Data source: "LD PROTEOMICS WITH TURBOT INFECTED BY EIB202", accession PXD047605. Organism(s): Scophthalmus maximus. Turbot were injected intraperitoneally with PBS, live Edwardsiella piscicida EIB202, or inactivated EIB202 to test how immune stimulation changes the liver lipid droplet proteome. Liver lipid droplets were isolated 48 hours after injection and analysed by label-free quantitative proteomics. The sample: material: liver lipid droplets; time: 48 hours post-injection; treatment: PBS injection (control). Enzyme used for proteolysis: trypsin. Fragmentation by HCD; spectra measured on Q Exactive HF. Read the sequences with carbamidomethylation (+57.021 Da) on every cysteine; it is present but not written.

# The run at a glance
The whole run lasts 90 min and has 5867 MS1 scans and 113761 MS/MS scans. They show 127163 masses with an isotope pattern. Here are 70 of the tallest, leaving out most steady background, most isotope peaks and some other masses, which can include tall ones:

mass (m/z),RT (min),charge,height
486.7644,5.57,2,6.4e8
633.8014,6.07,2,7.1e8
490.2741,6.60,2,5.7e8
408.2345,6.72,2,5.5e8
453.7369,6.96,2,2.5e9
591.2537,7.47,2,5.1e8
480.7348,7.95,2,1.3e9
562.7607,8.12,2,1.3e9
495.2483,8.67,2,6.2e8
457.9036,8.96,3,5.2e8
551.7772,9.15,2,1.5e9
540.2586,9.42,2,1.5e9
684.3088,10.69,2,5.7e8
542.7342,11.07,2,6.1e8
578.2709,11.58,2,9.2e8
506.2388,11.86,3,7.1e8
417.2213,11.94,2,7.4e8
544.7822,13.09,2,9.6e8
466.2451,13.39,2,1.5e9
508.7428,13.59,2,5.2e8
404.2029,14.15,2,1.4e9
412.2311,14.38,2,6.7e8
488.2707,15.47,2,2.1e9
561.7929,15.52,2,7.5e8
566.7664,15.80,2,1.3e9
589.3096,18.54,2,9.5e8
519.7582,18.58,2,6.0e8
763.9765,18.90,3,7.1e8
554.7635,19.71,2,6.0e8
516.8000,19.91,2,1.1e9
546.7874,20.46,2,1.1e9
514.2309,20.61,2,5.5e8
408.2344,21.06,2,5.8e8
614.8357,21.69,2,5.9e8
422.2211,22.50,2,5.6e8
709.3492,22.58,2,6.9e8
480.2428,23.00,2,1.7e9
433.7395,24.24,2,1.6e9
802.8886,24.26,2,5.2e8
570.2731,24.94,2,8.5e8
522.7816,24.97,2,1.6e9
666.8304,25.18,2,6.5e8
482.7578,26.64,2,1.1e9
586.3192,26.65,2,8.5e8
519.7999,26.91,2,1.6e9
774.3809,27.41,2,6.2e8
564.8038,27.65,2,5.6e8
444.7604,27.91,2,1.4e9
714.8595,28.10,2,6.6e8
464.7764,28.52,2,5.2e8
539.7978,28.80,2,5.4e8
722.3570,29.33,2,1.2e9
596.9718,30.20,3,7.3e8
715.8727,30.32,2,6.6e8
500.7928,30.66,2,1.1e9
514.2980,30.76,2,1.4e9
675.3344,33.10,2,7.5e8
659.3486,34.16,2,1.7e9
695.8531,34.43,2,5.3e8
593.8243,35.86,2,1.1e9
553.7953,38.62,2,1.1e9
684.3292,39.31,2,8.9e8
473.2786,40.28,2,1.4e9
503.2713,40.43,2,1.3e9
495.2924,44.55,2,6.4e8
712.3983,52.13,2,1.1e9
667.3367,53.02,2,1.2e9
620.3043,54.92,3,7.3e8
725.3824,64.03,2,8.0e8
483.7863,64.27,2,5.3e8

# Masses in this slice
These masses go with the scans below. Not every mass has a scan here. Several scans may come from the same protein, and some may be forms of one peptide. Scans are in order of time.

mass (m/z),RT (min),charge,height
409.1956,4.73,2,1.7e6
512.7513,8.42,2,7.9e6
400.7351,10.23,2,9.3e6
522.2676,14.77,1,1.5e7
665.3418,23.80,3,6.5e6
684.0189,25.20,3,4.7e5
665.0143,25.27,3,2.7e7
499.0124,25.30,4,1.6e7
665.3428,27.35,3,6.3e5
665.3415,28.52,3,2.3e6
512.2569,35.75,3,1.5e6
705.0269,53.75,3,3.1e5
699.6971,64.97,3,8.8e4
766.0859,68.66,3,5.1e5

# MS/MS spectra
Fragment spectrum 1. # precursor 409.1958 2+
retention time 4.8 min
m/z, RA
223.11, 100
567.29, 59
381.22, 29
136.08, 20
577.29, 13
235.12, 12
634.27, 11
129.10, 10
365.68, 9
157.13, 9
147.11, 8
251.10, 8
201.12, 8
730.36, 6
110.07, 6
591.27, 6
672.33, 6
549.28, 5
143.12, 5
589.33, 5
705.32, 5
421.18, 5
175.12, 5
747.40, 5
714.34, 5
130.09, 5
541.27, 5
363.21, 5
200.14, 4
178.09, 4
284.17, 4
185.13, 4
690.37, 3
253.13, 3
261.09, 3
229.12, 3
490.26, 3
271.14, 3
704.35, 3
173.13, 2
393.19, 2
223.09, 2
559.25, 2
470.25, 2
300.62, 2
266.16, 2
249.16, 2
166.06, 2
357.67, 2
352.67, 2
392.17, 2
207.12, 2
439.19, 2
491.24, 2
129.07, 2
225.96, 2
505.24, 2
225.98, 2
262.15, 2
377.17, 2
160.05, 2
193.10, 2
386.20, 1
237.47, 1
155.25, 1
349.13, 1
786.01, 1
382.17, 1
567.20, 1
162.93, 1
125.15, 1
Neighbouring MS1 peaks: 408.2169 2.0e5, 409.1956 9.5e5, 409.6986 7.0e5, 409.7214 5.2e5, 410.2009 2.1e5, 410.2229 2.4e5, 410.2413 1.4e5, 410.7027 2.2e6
Assignments: imm(H) = 110.07 | y1-H2O = 129.10 | y1-NH3 = 130.09 | imm(Y) = 136.08 | y1 = 147.11 | internal PH-CO = 207.12 | a2 = 223.11 | internal PH = 235.12 | b2 = 251.10 | y2-H2O = 266.16 | y2 = 284.17 | y3-H2O = 363.21 | y6^2 = 365.68 | y3 = 381.22 | internal GEPH = 421.18 | y5-H2O = 549.28 | y5 = 567.29 | y6 = 730.36
Sequences that fit:
1. SYGEPHK, 0.99
Source protein: SEC24 homolog A, COPII coat complex component (SEC24A, A0A8D3A2R0)

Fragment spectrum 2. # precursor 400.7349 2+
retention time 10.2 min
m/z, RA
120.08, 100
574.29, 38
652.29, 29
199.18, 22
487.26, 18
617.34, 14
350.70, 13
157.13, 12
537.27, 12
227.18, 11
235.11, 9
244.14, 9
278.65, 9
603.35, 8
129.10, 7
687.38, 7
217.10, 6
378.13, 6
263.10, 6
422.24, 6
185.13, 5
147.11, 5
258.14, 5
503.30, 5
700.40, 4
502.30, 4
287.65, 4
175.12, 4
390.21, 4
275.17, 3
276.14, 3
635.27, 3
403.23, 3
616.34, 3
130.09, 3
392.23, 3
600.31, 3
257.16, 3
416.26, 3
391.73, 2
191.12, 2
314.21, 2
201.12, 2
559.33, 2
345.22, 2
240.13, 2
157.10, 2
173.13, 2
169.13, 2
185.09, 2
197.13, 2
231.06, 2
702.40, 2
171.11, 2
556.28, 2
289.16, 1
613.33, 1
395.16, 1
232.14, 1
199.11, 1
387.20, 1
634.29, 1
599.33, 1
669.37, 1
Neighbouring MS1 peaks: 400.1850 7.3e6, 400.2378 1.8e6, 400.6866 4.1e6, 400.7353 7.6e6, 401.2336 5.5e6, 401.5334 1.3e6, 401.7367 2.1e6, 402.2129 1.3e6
Assignments: y1 = 175.12 | a2 = 199.18 | b2 = 227.18 | y2 = 232.14 | y5^2 = 244.14 | y6-H2O^2 = 278.65 | y6^2 = 287.65 | y3 = 289.16 | b3 = 314.21 | y4 = 390.21 | parent-H2O^2 = 391.73 | parent-NH3^2 = 392.23 | y5 = 487.26 | y6-H2O = 556.28 | y6 = 574.29 | y7-H2O = 669.37 | y7 = 687.38
Sequences that fit:
1. LLSPTGGR, 0.99
Source protein: SEC24 homolog A, COPII coat complex component (SEC24A, A0A8D3A2R0)

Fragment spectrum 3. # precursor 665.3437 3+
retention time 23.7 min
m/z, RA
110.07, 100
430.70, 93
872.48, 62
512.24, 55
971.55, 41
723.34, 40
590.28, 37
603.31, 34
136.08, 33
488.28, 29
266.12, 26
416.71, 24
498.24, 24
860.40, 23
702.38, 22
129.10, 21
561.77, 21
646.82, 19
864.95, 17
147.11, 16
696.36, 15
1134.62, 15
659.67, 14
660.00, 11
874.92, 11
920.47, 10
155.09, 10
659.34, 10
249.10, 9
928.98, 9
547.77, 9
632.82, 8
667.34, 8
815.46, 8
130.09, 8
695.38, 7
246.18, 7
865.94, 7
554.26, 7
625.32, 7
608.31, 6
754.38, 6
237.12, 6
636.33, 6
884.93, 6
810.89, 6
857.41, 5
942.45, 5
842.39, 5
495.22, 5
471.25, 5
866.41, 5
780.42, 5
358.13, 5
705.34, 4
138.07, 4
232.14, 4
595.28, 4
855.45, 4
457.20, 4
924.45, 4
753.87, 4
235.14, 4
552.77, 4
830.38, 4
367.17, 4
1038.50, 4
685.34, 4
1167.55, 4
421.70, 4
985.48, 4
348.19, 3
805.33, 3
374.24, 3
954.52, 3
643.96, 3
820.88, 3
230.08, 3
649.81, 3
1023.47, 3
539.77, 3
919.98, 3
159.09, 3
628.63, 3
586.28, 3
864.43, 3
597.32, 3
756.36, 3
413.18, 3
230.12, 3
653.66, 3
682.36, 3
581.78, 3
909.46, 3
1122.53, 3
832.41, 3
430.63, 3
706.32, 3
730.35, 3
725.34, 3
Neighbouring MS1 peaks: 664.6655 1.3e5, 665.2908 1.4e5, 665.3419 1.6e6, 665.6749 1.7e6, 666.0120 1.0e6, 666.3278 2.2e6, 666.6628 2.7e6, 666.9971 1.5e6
Assignments: imm(H) = 110.07 | y1-H2O = 129.10 | y1-NH3 = 130.09 | imm(Y) = 136.08 | y1 = 147.11 | internal N[Deamidated]N = 230.08 | internal QT = 230.12 | y2 = 246.18 | b2-NH3 = 249.10 | b2 = 266.12 | internal N[Deamidated]NQ = 358.13 | b3 = 367.17 | y3 = 374.24 | b7-H2O^2 = 421.70 | b7^2 = 430.70 | internal VN[Deamidated]NQ = 457.20 | y4 = 488.28 | b8^2 = 512.24 | b9-H2O^2 = 552.77 | b9^2 = 561.77 | y5-NH3 = 586.28 | b10^2 = 590.28 | y5 = 603.31 | b5 = 608.31 | y11^2 = 636.33 | b11^2 = 646.82 | parent-H2O^3 = 659.34 | parent-H2O^3 isotope = 659.67 | b12^2 = 696.36 | y6 = 702.38 | b6-H2O = 705.34 | b6-NH3 = 706.32 | b6 = 723.34 | b13^2 = 753.87 | b13^2 isotope = 754.38 | b14^2 = 810.89 | y7 = 815.46 | a7 = 832.41 | b7-H2O = 842.39 | y8-NH3 = 855.45 | b7 = 860.40 | y15^2 = 864.95 | b15-NH3^2 = 866.41 | y8 = 872.48 | b15^2 = 874.92 | y16-H2O^2 = 919.98 | y16-NH3^2 = 920.47 | b16^2 = 924.45 | y16^2 = 928.98 | y9-NH3 = 954.52 | y9 = 971.55 | b8 = 1023.47 | b9 = 1122.53 | y10 = 1134.62
Sequences that fit:
1. HQTQIDHYVGLVN[Deamidated]NQVK, 0.99
Source protein: Reticulon (SMAX5B_017757, A0A2U9CEZ8)

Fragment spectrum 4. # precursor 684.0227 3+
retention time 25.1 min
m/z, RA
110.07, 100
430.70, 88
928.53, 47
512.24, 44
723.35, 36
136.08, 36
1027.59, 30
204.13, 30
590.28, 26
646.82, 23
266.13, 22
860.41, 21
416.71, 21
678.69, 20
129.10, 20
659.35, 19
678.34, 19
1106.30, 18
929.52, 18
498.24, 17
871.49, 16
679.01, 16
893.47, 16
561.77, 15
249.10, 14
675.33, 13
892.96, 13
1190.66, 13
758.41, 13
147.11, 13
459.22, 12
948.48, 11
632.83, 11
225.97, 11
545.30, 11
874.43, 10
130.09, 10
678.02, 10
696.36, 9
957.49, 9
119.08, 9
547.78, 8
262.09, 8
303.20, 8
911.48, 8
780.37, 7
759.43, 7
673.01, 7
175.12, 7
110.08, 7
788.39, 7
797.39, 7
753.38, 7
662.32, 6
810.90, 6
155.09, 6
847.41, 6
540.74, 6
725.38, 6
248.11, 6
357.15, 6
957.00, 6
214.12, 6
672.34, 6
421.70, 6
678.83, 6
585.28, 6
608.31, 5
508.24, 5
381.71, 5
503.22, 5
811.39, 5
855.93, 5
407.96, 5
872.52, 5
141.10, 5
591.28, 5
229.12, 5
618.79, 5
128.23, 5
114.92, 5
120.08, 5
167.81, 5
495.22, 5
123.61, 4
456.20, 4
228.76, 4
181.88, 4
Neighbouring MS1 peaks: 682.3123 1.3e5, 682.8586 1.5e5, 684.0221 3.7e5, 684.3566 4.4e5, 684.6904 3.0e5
Assignments: no ion series assigned
Sequences that fit: unidentified

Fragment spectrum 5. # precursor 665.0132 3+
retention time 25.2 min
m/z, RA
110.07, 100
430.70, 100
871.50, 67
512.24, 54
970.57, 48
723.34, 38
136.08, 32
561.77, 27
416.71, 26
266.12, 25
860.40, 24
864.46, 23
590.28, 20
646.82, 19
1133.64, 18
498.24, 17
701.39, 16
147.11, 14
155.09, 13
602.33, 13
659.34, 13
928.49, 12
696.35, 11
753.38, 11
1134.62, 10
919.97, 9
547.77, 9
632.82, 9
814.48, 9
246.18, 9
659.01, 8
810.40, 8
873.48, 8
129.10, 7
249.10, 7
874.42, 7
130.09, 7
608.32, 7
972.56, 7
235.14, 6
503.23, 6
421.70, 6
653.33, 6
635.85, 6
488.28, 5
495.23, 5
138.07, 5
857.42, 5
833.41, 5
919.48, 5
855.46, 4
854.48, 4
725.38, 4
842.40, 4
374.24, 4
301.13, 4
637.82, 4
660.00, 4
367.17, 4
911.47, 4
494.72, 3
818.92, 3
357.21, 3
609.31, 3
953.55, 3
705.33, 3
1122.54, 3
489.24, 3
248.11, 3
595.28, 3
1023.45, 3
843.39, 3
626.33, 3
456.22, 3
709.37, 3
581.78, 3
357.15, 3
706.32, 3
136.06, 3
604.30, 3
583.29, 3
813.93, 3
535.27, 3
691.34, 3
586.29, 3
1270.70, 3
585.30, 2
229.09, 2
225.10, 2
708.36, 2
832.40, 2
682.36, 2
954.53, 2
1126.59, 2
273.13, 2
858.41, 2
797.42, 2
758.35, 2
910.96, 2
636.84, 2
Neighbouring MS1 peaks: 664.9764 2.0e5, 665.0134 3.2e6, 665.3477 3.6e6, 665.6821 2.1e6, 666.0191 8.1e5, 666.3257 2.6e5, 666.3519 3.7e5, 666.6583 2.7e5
Compared with scan 3, this peptide measures about 0.99 Da lighter. Shared peaks include scan 3's b9^2, b10^2, b11^2, b12^2, y1, y2, y3 and y4. Moved by the same mass, divided by the ion's charge: that scan's b13^2 to 753.38, b14^2 to 810.40, b15^2 to 874.42, y5 to 602.33, y6 to 701.39.
Assignments: imm(H) = 110.07 | y1-H2O = 129.10 | y1-NH3 = 130.09 | imm(Y) = 136.08 | y1 = 147.11 | internal NN = 229.09 | y2 = 246.18 | b2-NH3 = 249.10 | b2 = 266.12 | internal HY-CO = 273.13 | internal HY = 301.13 | internal NNQ = 357.15 | y3-NH3 = 357.21 | b3 = 367.17 | y3 = 374.24 | b7-H2O^2 = 421.70 | b7^2 = 430.70 | internal VNNQ = 456.22 | y4 = 488.28 | b4 = 495.23 | b8-H2O^2 = 503.23 | b8^2 = 512.24 | b9^2 = 561.77 | y5-NH3 = 585.30 | b10^2 = 590.28 | y5 = 602.33 | b5 = 608.32 | y11^2 = 635.85 | b11-H2O^2 = 637.82 | b11^2 = 646.82 | parent-H2O^3 = 659.01 | parent-NH3^3 = 659.34 | b12^2 = 696.35 | y6 = 701.39 | b6-H2O = 705.33 | b6 = 723.34 | b13^2 = 753.38 | b14^2 = 810.40 | y14^2 = 813.93 | y7 = 814.48 | a7 = 832.40 | y8-NH3 = 854.48 | y15-H2O^2 = 855.46 | b7 = 860.40 | y15^2 = 864.46 | y8 = 871.50 | b15^2 = 874.42 | y16-H2O^2 = 919.48 | y16-NH3^2 = 919.97 | y16^2 = 928.49 | y9 = 970.57 | b9 = 1122.54 | y10 = 1133.64
Sequences that fit:
1. HQTQIDHYVGLVNNQVK, 0.99
Source protein: Reticulon (SMAX5B_017757, A0A2U9CEZ8)

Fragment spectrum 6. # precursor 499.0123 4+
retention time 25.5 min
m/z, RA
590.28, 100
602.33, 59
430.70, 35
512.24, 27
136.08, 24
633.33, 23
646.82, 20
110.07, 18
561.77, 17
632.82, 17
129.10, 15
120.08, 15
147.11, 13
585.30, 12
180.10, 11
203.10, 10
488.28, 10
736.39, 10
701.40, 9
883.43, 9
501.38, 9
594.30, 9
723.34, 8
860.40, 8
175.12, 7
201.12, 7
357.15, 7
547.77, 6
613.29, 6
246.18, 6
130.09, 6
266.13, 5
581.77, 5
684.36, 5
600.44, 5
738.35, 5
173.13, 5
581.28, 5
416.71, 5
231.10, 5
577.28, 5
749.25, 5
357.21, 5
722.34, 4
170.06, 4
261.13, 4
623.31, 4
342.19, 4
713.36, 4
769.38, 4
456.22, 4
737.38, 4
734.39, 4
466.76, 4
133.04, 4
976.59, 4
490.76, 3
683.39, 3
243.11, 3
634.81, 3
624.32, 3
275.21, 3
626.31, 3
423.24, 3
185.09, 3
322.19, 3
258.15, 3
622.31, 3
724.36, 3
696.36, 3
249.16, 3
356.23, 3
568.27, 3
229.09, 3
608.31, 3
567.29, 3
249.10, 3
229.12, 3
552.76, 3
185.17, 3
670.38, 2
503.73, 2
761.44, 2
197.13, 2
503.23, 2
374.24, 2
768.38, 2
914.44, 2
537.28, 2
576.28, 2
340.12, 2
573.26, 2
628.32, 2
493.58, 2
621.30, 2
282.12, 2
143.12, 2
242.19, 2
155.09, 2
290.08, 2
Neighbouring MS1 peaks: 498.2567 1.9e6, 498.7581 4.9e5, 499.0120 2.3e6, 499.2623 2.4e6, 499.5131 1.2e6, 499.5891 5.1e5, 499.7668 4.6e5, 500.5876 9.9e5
Same neutral mass as scan 5, at another charge and at about the same time. The peaks in common include scan 5's b11^2, b12^2, y1, y2, y3, y4, y5 and y6.
Assignments: imm(H) = 110.07 | y1-H2O = 129.10 | y1-NH3 = 130.09 | imm(Y) = 136.08 | y1 = 147.11 | internal ID-CO = 201.12 | internal NN = 229.09 | internal ID = 229.12 | internal NQ = 243.11 | y2 = 246.18 | b2-NH3 = 249.10 | b2 = 266.13 | y3-H2O = 356.23 | internal NNQ = 357.15 | y3-NH3 = 357.21 | y3 = 374.24 | b7^2 = 430.70 | internal VNNQ = 456.22 | y4 = 488.28 | b8-H2O^2 = 503.23 | b8-H2O^2 isotope = 503.73 | b8^2 = 512.24 | b9-H2O^2 = 552.76 | b9^2 = 561.77 | b10-H2O^2 = 581.28 | b10-NH3^2 = 581.77 | y5-NH3 = 585.30 | b10^2 = 590.28 | y5 = 602.33 | b11^2 = 646.82 | y6-NH3 = 684.36 | b12^2 = 696.36 | y6 = 701.40 | b6 = 723.34 | b7 = 860.40
Sequences that fit:
1. HQTQIDHYVGLVNNQVK, 0.99
Source protein: Reticulon (SMAX5B_017757, A0A2U9CEZ8)

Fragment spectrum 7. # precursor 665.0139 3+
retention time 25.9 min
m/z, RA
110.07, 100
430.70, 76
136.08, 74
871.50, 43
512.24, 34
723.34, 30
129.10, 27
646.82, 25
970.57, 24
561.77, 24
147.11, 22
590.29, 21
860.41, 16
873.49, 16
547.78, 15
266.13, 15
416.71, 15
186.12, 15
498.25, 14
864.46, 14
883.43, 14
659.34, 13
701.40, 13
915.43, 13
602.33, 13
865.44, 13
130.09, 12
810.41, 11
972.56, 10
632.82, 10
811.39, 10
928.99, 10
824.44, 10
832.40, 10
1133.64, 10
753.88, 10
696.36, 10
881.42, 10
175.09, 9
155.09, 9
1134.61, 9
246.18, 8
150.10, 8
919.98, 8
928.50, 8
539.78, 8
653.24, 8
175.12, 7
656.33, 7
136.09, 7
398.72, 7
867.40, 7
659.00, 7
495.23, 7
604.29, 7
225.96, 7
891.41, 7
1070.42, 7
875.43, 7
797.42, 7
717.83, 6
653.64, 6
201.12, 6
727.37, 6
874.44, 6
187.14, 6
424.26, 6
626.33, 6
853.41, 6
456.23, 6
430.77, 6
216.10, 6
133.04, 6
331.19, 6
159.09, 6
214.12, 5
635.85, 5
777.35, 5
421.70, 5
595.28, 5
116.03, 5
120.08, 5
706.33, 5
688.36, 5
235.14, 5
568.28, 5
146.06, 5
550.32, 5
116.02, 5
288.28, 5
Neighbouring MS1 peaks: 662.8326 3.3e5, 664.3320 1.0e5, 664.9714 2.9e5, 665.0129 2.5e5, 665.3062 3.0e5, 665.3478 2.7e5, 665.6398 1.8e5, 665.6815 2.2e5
The same neutral mass as scan 6, at another charge and at about the same time. The peaks in common include that scan's b9^2, b10^2, b11^2, b12^2, y1, y2, y5 and y6.
Assignments: imm(H) = 110.07 | y1-H2O = 129.10 | y1-NH3 = 130.09 | imm(Y) = 136.08 | y1 = 147.11 | b3-H2O^2 = 175.09 | internal VN-CO = 186.12 | internal VN = 214.12 | y2 = 246.18 | b2 = 266.13 | b7-H2O^2 = 421.70 | b7^2 = 430.70 | b4 = 495.23 | b8^2 = 512.24 | b9^2 = 561.77 | b10^2 = 590.29 | y5 = 602.33 | y11^2 = 635.85 | b11^2 = 646.82 | parent-H2O^3 = 659.00 | parent-NH3^3 = 659.34 | b12^2 = 696.36 | y6 = 701.40 | b6 = 723.34 | b14^2 = 810.41 | b7 = 860.41 | y15^2 = 864.46 | b15-H2O^2 = 865.44 | y8 = 871.50 | b15^2 = 874.44 | b16-NH3^2 = 915.43 | y16-NH3^2 = 919.98 | y16^2 = 928.50 | y16^2 isotope = 928.99 | y9 = 970.57 | y10 = 1133.64
Sequences that fit:
1. HQTQIDHYVGLVNNQVK, 0.99
Source protein: Reticulon (SMAX5B_017757, A0A2U9CEZ8)

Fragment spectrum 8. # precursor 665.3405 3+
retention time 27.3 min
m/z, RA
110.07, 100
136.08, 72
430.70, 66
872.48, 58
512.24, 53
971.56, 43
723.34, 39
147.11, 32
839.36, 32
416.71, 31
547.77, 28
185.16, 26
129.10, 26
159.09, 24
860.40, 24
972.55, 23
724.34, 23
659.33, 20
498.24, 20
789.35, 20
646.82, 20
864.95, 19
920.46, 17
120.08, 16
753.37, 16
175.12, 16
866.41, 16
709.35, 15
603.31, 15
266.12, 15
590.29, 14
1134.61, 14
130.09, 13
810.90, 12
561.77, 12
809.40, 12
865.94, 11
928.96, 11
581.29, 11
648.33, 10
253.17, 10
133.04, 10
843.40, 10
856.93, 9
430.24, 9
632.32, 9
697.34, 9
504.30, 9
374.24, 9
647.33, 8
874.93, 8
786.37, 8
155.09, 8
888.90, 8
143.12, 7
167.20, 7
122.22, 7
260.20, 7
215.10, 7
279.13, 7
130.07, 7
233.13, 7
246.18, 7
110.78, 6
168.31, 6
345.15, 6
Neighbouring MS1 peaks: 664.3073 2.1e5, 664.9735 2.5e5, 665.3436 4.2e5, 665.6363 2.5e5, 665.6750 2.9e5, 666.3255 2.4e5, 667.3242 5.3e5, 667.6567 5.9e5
Same precursor as scan 3, but 4 min later. A modification may sit on another residue here, which would move the fragments between the two sites. Shared peaks include scan 3's y1, y2, y3, y5, y8, y9, y10 and y15^2.
Assignments: imm(H) = 110.07 | y1-H2O = 129.10 | y1-NH3 = 130.09 | imm(Y) = 136.08 | y1 = 147.11 | y2 = 246.18 | b2 = 266.12 | y3 = 374.24 | b7^2 = 430.70 | b8^2 = 512.24 | b9^2 = 561.77 | b10-H2O^2 = 581.29 | b10^2 = 590.29 | y5 = 603.31 | b11^2 = 646.82 | parent-H2O^3 = 659.33 | b6 = 723.34 | b13^2 = 753.37 | b14^2 = 810.90 | b7 = 860.40 | y15^2 = 864.95 | b15-NH3^2 = 866.41 | y8 = 872.48 | b15^2 = 874.93 | y16-NH3^2 = 920.46 | y16^2 = 928.96 | y9 = 971.56 | y10 = 1134.61
Sequences that fit:
1. HQTQIDHYVGLVNN[Deamidated]QVK, 0.90
2. HQTQIDHYVGLVN[Deamidated]NQVK, 0.10
Source protein: Reticulon (SMAX5B_017757, A0A2U9CEZ8)

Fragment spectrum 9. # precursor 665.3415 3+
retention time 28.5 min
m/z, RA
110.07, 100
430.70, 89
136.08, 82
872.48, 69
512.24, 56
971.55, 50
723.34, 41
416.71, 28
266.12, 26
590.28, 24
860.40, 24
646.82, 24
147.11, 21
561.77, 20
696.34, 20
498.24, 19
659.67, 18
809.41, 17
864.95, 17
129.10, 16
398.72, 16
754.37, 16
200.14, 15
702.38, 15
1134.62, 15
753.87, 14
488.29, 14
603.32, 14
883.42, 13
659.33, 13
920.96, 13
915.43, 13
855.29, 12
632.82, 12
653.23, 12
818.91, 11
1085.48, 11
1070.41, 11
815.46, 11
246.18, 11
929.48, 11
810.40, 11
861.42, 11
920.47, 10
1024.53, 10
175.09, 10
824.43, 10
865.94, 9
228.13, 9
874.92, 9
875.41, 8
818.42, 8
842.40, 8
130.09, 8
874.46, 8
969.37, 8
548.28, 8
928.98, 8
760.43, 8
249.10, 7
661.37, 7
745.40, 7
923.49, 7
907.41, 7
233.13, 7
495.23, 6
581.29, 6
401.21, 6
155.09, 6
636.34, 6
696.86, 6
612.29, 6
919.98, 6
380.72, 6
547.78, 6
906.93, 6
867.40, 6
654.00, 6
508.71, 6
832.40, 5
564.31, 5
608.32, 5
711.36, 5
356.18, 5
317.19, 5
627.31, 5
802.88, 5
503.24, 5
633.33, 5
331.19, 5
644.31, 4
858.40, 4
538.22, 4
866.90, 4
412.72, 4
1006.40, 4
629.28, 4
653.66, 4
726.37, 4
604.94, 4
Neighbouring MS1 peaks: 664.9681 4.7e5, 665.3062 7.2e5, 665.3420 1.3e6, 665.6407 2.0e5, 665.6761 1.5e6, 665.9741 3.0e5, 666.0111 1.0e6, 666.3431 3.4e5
Same precursor as scan 8. A modification may sit on another residue here, which would move the fragments between the two sites. Recurring here: scan 8's y1, y2, y5, y8, y9, y10, y15^2 and y16^2.
Assignments: imm(H) = 110.07 | y1-H2O = 129.10 | y1-NH3 = 130.09 | imm(Y) = 136.08 | y1 = 147.11 | b3-H2O^2 = 175.09 | internal QV-CO = 200.14 | internal QV = 228.13 | y2 = 246.18 | b2-NH3 = 249.10 | b2 = 266.12 | b7^2 = 430.70 | y4 = 488.29 | b4 = 495.23 | b8-H2O^2 = 503.24 | b8^2 = 512.24 | b9^2 = 561.77 | b10^2 = 590.28 | y5 = 603.32 | b5 = 608.32 | y11^2 = 636.34 | b11^2 = 646.82 | parent-H2O^3 = 659.33 | parent-NH3^3 = 659.67 | y6 = 702.38 | b6 = 723.34 | b13^2 = 753.87 | b13^2 isotope = 754.37 | y7 = 815.46 | a7 = 832.40 | b7-H2O = 842.40 | b7 = 860.40 | y15^2 = 864.95 | y8 = 872.48 | b15^2 = 874.92 | y16-H2O^2 = 919.98 | y16-NH3^2 = 920.47 | y16-NH3^2 isotope = 920.96 | y16^2 = 928.98 | y16^2 isotope = 929.48 | y9 = 971.55 | y10 = 1134.62
Sequences that fit:
1. HQTQIDHYVGLVN[Deamidated]NQVK, 0.98
Source protein: Reticulon (SMAX5B_017757, A0A2U9CEZ8)

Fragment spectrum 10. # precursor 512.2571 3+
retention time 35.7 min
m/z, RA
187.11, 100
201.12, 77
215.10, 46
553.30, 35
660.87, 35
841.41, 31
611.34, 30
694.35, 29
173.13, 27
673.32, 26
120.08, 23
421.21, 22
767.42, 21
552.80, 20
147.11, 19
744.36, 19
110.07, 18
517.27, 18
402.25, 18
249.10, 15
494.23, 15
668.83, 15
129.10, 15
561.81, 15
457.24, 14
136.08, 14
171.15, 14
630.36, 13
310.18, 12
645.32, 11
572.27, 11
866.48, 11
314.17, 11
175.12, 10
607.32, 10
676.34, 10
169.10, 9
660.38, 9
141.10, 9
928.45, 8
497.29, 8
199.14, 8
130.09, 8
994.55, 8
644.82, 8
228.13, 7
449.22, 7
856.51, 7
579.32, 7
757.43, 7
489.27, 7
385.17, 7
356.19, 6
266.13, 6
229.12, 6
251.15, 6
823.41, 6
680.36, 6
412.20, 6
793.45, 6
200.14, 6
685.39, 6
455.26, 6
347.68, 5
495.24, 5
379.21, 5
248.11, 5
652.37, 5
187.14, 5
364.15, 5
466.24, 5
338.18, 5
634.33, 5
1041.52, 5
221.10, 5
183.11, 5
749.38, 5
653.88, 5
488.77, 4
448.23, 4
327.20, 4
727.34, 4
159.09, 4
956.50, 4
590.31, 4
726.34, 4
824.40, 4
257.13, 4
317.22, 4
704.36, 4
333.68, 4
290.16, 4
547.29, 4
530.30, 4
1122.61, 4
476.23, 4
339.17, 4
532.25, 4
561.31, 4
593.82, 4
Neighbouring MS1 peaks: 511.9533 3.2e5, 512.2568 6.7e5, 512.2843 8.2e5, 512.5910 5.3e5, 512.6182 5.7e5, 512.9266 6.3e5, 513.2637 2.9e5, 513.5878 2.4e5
Assignments: imm(H) = 110.07 | imm(F) = 120.08 | y1-H2O = 129.10 | y1-NH3 = 130.09 | imm(Y) = 136.08 | y1 = 147.11 | a2 = 201.12 | b2 = 229.12 | y2 = 310.18 | internal HLS = 338.18 | b3-H2O = 339.17 | b6^2 = 347.68 | internal TDF = 364.15 | internal IQH = 379.21 | internal PATD = 385.17 | y7-H2O^2 = 412.20 | y7^2 = 421.21 | y3 = 457.24 | a4 = 466.24 | b4-H2O = 476.23 | b4 = 494.23 | y4 = 572.27 | a5 = 579.32 | b5 = 607.32 | y11-H2O^2 = 644.82 | y11-NH3^2 = 645.32 | y5 = 673.32 | b6-H2O = 676.34 | b6 = 694.35 | y6-H2O = 726.34 | y6-NH3 = 727.34 | y6 = 744.36 | y7-H2O = 823.41 | y7 = 841.41 | y8 = 928.45 | y9 = 1041.52
Sequences that fit:
1. DIQHLSPATDFYK, 0.99
Source protein: SEC24 homolog A, COPII coat complex component (SEC24A, A0A8D3A2R0)
Likely interfering peptide: DVVVQQVHIDGLGR (3+, m/z 512.28): y1 = 175.12 | b2 = 215.10 | b3 = 314.17 | y4 = 402.25 | y5 = 517.27 | y6 = 630.36 | y7 = 767.42 | y8 = 866.48 | y9 = 994.55 | y10 = 1122.61

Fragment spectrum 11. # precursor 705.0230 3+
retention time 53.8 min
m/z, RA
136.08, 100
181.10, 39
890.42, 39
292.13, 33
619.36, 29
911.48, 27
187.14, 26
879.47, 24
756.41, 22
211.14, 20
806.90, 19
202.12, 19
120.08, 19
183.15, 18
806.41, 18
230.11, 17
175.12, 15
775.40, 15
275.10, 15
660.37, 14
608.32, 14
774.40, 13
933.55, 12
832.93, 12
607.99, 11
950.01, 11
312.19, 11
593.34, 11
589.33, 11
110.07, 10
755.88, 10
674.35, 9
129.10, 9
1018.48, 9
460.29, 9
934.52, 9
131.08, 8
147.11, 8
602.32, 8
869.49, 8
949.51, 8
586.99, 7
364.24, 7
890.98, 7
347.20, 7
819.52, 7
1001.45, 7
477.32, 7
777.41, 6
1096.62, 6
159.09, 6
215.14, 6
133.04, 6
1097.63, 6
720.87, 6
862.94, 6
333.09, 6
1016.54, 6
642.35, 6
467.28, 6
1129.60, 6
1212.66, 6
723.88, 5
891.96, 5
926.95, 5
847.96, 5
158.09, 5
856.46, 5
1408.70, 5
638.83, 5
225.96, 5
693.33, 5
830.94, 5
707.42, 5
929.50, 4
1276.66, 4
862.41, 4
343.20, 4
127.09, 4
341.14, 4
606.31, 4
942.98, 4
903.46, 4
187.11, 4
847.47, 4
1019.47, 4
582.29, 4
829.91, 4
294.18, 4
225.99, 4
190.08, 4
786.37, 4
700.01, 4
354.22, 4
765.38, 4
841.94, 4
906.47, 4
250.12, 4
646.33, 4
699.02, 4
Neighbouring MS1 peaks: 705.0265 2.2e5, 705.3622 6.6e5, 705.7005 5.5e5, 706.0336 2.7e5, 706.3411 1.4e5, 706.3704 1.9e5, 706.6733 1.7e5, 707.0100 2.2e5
Assignments: imm(H) = 110.07 | imm(Y) = 136.08 | y1-NH3 = 158.09 | y1 = 175.12 | b2-NH3 = 275.10 | b2 = 292.13 | internal PLT-H2O = 294.18 | internal PLT = 312.19 | y5-NH3 = 602.32 | y15^3 = 607.99 | y15^3 isotope = 608.32 | y5 = 619.36 | y10^2 = 638.83 | y11-CH4SO^2 = 642.35 | y11^2 = 674.35 | internal PLTYAM[Oxidation] = 693.33 | parent-H2O^3 = 699.02 | y12-CH4SO^2 = 723.88 | y12^2 = 755.88 | y6 = 756.41 | y13-CH4SO^2 = 774.40 | y13^2 = 806.41 | y14-CH4SO^2 = 830.94 | y14^2 = 862.94 | y7 = 869.49 | y15-CH4SO^2 = 879.47 | y15^2 = 911.48 | y8 = 1016.54 | y9 = 1129.60 | y10-CH4SO = 1212.66 | y10 = 1276.66
Sequences that fit:
1. YQPLTYAM[Oxidation]LM[Oxidation]IHPALYR, 0.99
Source protein: SEC24 homolog A, COPII coat complex component (SEC24A, A0A8D3A2R0)

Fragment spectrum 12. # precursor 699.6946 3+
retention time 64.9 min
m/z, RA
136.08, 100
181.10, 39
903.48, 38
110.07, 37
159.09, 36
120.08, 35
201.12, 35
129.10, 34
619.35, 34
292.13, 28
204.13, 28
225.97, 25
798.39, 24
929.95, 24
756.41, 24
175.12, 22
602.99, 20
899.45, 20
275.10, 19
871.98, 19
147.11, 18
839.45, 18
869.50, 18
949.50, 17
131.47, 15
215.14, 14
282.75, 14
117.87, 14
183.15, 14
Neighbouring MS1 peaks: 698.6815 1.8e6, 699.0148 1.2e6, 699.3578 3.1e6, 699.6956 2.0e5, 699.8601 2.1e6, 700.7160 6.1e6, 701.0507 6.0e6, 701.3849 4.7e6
Relative to scan 11, the neutral mass is about 15.99 Da lighter. Recurring here: that scan's b2, y1, y5, y6 and y7. Shifted by that mass, divided by the ion's charge: that scan's y15^2 to 903.48.
Assignments: imm(H) = 110.07 | imm(Y) = 136.08 | y1 = 175.12 | internal LT = 215.14 | b2-NH3 = 275.10 | b2 = 292.13 | y5 = 619.35 | y6 = 756.41 | y13^2 = 798.39 | y7 = 869.50 | y15^2 = 903.48
Sequences that fit:
1. YQPLTYAMLM[Oxidation]IHPALYR, 0.55
2. YQPLTYAM[Oxidation]LMIHPALYR, 0.35
Source protein: SEC24 homolog A, COPII coat complex component (SEC24A, A0A8D3A2R0)

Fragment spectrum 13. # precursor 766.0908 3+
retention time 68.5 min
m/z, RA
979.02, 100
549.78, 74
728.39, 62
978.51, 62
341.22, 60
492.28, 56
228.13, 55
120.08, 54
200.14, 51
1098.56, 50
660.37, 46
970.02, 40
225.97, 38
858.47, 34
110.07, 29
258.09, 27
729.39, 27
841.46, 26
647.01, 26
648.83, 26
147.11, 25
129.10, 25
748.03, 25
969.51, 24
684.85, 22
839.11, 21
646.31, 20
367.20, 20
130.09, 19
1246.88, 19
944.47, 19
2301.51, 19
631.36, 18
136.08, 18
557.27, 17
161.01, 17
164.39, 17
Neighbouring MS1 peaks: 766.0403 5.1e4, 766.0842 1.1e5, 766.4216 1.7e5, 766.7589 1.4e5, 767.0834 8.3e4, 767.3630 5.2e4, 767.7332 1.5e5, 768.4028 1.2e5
Assignments: y1-H2O = 129.10 | y1-NH3 = 130.09 | y1 = 147.11 | a2 = 200.14 | b2 = 228.13 | internal PC = 258.09 | b3 = 341.22 | internal PPSPI = 492.28 | y9^2 = 549.78 | y11^2 = 648.83 | y6 = 728.39 | y18-H2O^2 = 969.51 | y18^2 = 978.51 | y18^2 isotope = 979.02 | y9 = 1098.56
Sequences that fit:
1. NLLPPSPIPAPTPCLPQDLQK, 0.90
Source protein: SEC24 homolog A, COPII coat complex component (SEC24A, A0A8D3A2R0)

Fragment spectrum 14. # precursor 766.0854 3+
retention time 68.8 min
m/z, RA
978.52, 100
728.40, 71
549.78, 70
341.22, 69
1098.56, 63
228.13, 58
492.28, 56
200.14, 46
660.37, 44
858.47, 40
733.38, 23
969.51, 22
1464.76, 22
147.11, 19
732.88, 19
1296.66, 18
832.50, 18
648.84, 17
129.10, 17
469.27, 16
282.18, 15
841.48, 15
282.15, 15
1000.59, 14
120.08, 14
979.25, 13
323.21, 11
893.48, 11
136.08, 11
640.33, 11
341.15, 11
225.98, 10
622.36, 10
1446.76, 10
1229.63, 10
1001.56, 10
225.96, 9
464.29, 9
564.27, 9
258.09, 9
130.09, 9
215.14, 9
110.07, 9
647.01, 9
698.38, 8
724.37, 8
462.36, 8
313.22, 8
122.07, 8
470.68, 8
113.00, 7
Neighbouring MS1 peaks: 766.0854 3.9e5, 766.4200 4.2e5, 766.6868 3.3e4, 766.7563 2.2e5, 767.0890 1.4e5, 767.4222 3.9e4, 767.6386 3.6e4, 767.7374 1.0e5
The same precursor as scan 13 and at about the same time. Shared peaks include scan 13's b2, b3, y1, y6, y9, y9^2, y11^2 and y18^2.
Assignments: y1-H2O = 129.10 | y1-NH3 = 130.09 | y1 = 147.11 | a2 = 200.14 | b2 = 228.13 | internal PC = 258.09 | internal PPS = 282.15 | internal IPA = 282.18 | a3 = 313.22 | b3-H2O = 323.21 | internal PQD = 341.15 | b3 = 341.22 | internal PPSPI = 492.28 | y9^2 = 549.78 | b6 = 622.36 | y11^2 = 648.84 | y13-NH3^2 = 724.37 | y6 = 728.40 | y13^2 = 732.88 | y13^2 isotope = 733.38 | b8 = 832.50 | y7 = 841.48 | y18-H2O^2 = 969.51 | y18^2 = 978.52 | b10 = 1000.59 | y9 = 1098.56 | y11 = 1296.66 | y13-H2O = 1446.76 | y13 = 1464.76
Sequences that fit:
1. NLLPPSPIPAPTPCLPQDLQK, 0.90
Source protein: SEC24 homolog A, COPII coat complex component (SEC24A, A0A8D3A2R0)

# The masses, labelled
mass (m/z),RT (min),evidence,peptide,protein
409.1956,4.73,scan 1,SYGEPHK,SEC24A
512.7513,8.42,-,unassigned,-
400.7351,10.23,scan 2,LLSPTGGR,SEC24A
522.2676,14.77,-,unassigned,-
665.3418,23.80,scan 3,HQTQIDHYVGLVN[Deamidated]NQVK,Reticulon (A0A2U9CEZ8)
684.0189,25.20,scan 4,unassigned,-
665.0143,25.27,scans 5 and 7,HQTQIDHYVGLVNNQVK,Reticulon (A0A2U9CEZ8)
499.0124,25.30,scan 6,HQTQIDHYVGLVNNQVK,Reticulon (A0A2U9CEZ8)
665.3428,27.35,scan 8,HQTQIDHYVGLVNN[Deamidated]QVK (site uncertain),Reticulon (A0A2U9CEZ8)
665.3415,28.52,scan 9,HQTQIDHYVGLVN[Deamidated]NQVK,Reticulon (A0A2U9CEZ8)
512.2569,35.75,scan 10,DIQHLSPATDFYK,SEC24A
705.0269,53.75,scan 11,YQPLTYAM[Oxidation]LM[Oxidation]IHPALYR,SEC24A
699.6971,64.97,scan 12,YQPLTYAMLM[Oxidation]IHPALYR (site uncertain),SEC24A
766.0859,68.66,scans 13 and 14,NLLPPSPIPAPTPCLPQDLQK,SEC24A

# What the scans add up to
- Scans 1, 2, 10, 11, 12, 13 and 14: 5 peptides of SEC24 homolog A, COPII coat complex component (SEC24A, A0A8D3A2R0). These scans cover residues 413-433, 528-534, 681-688, 718-730 and 988-1004 of its 1149 residues.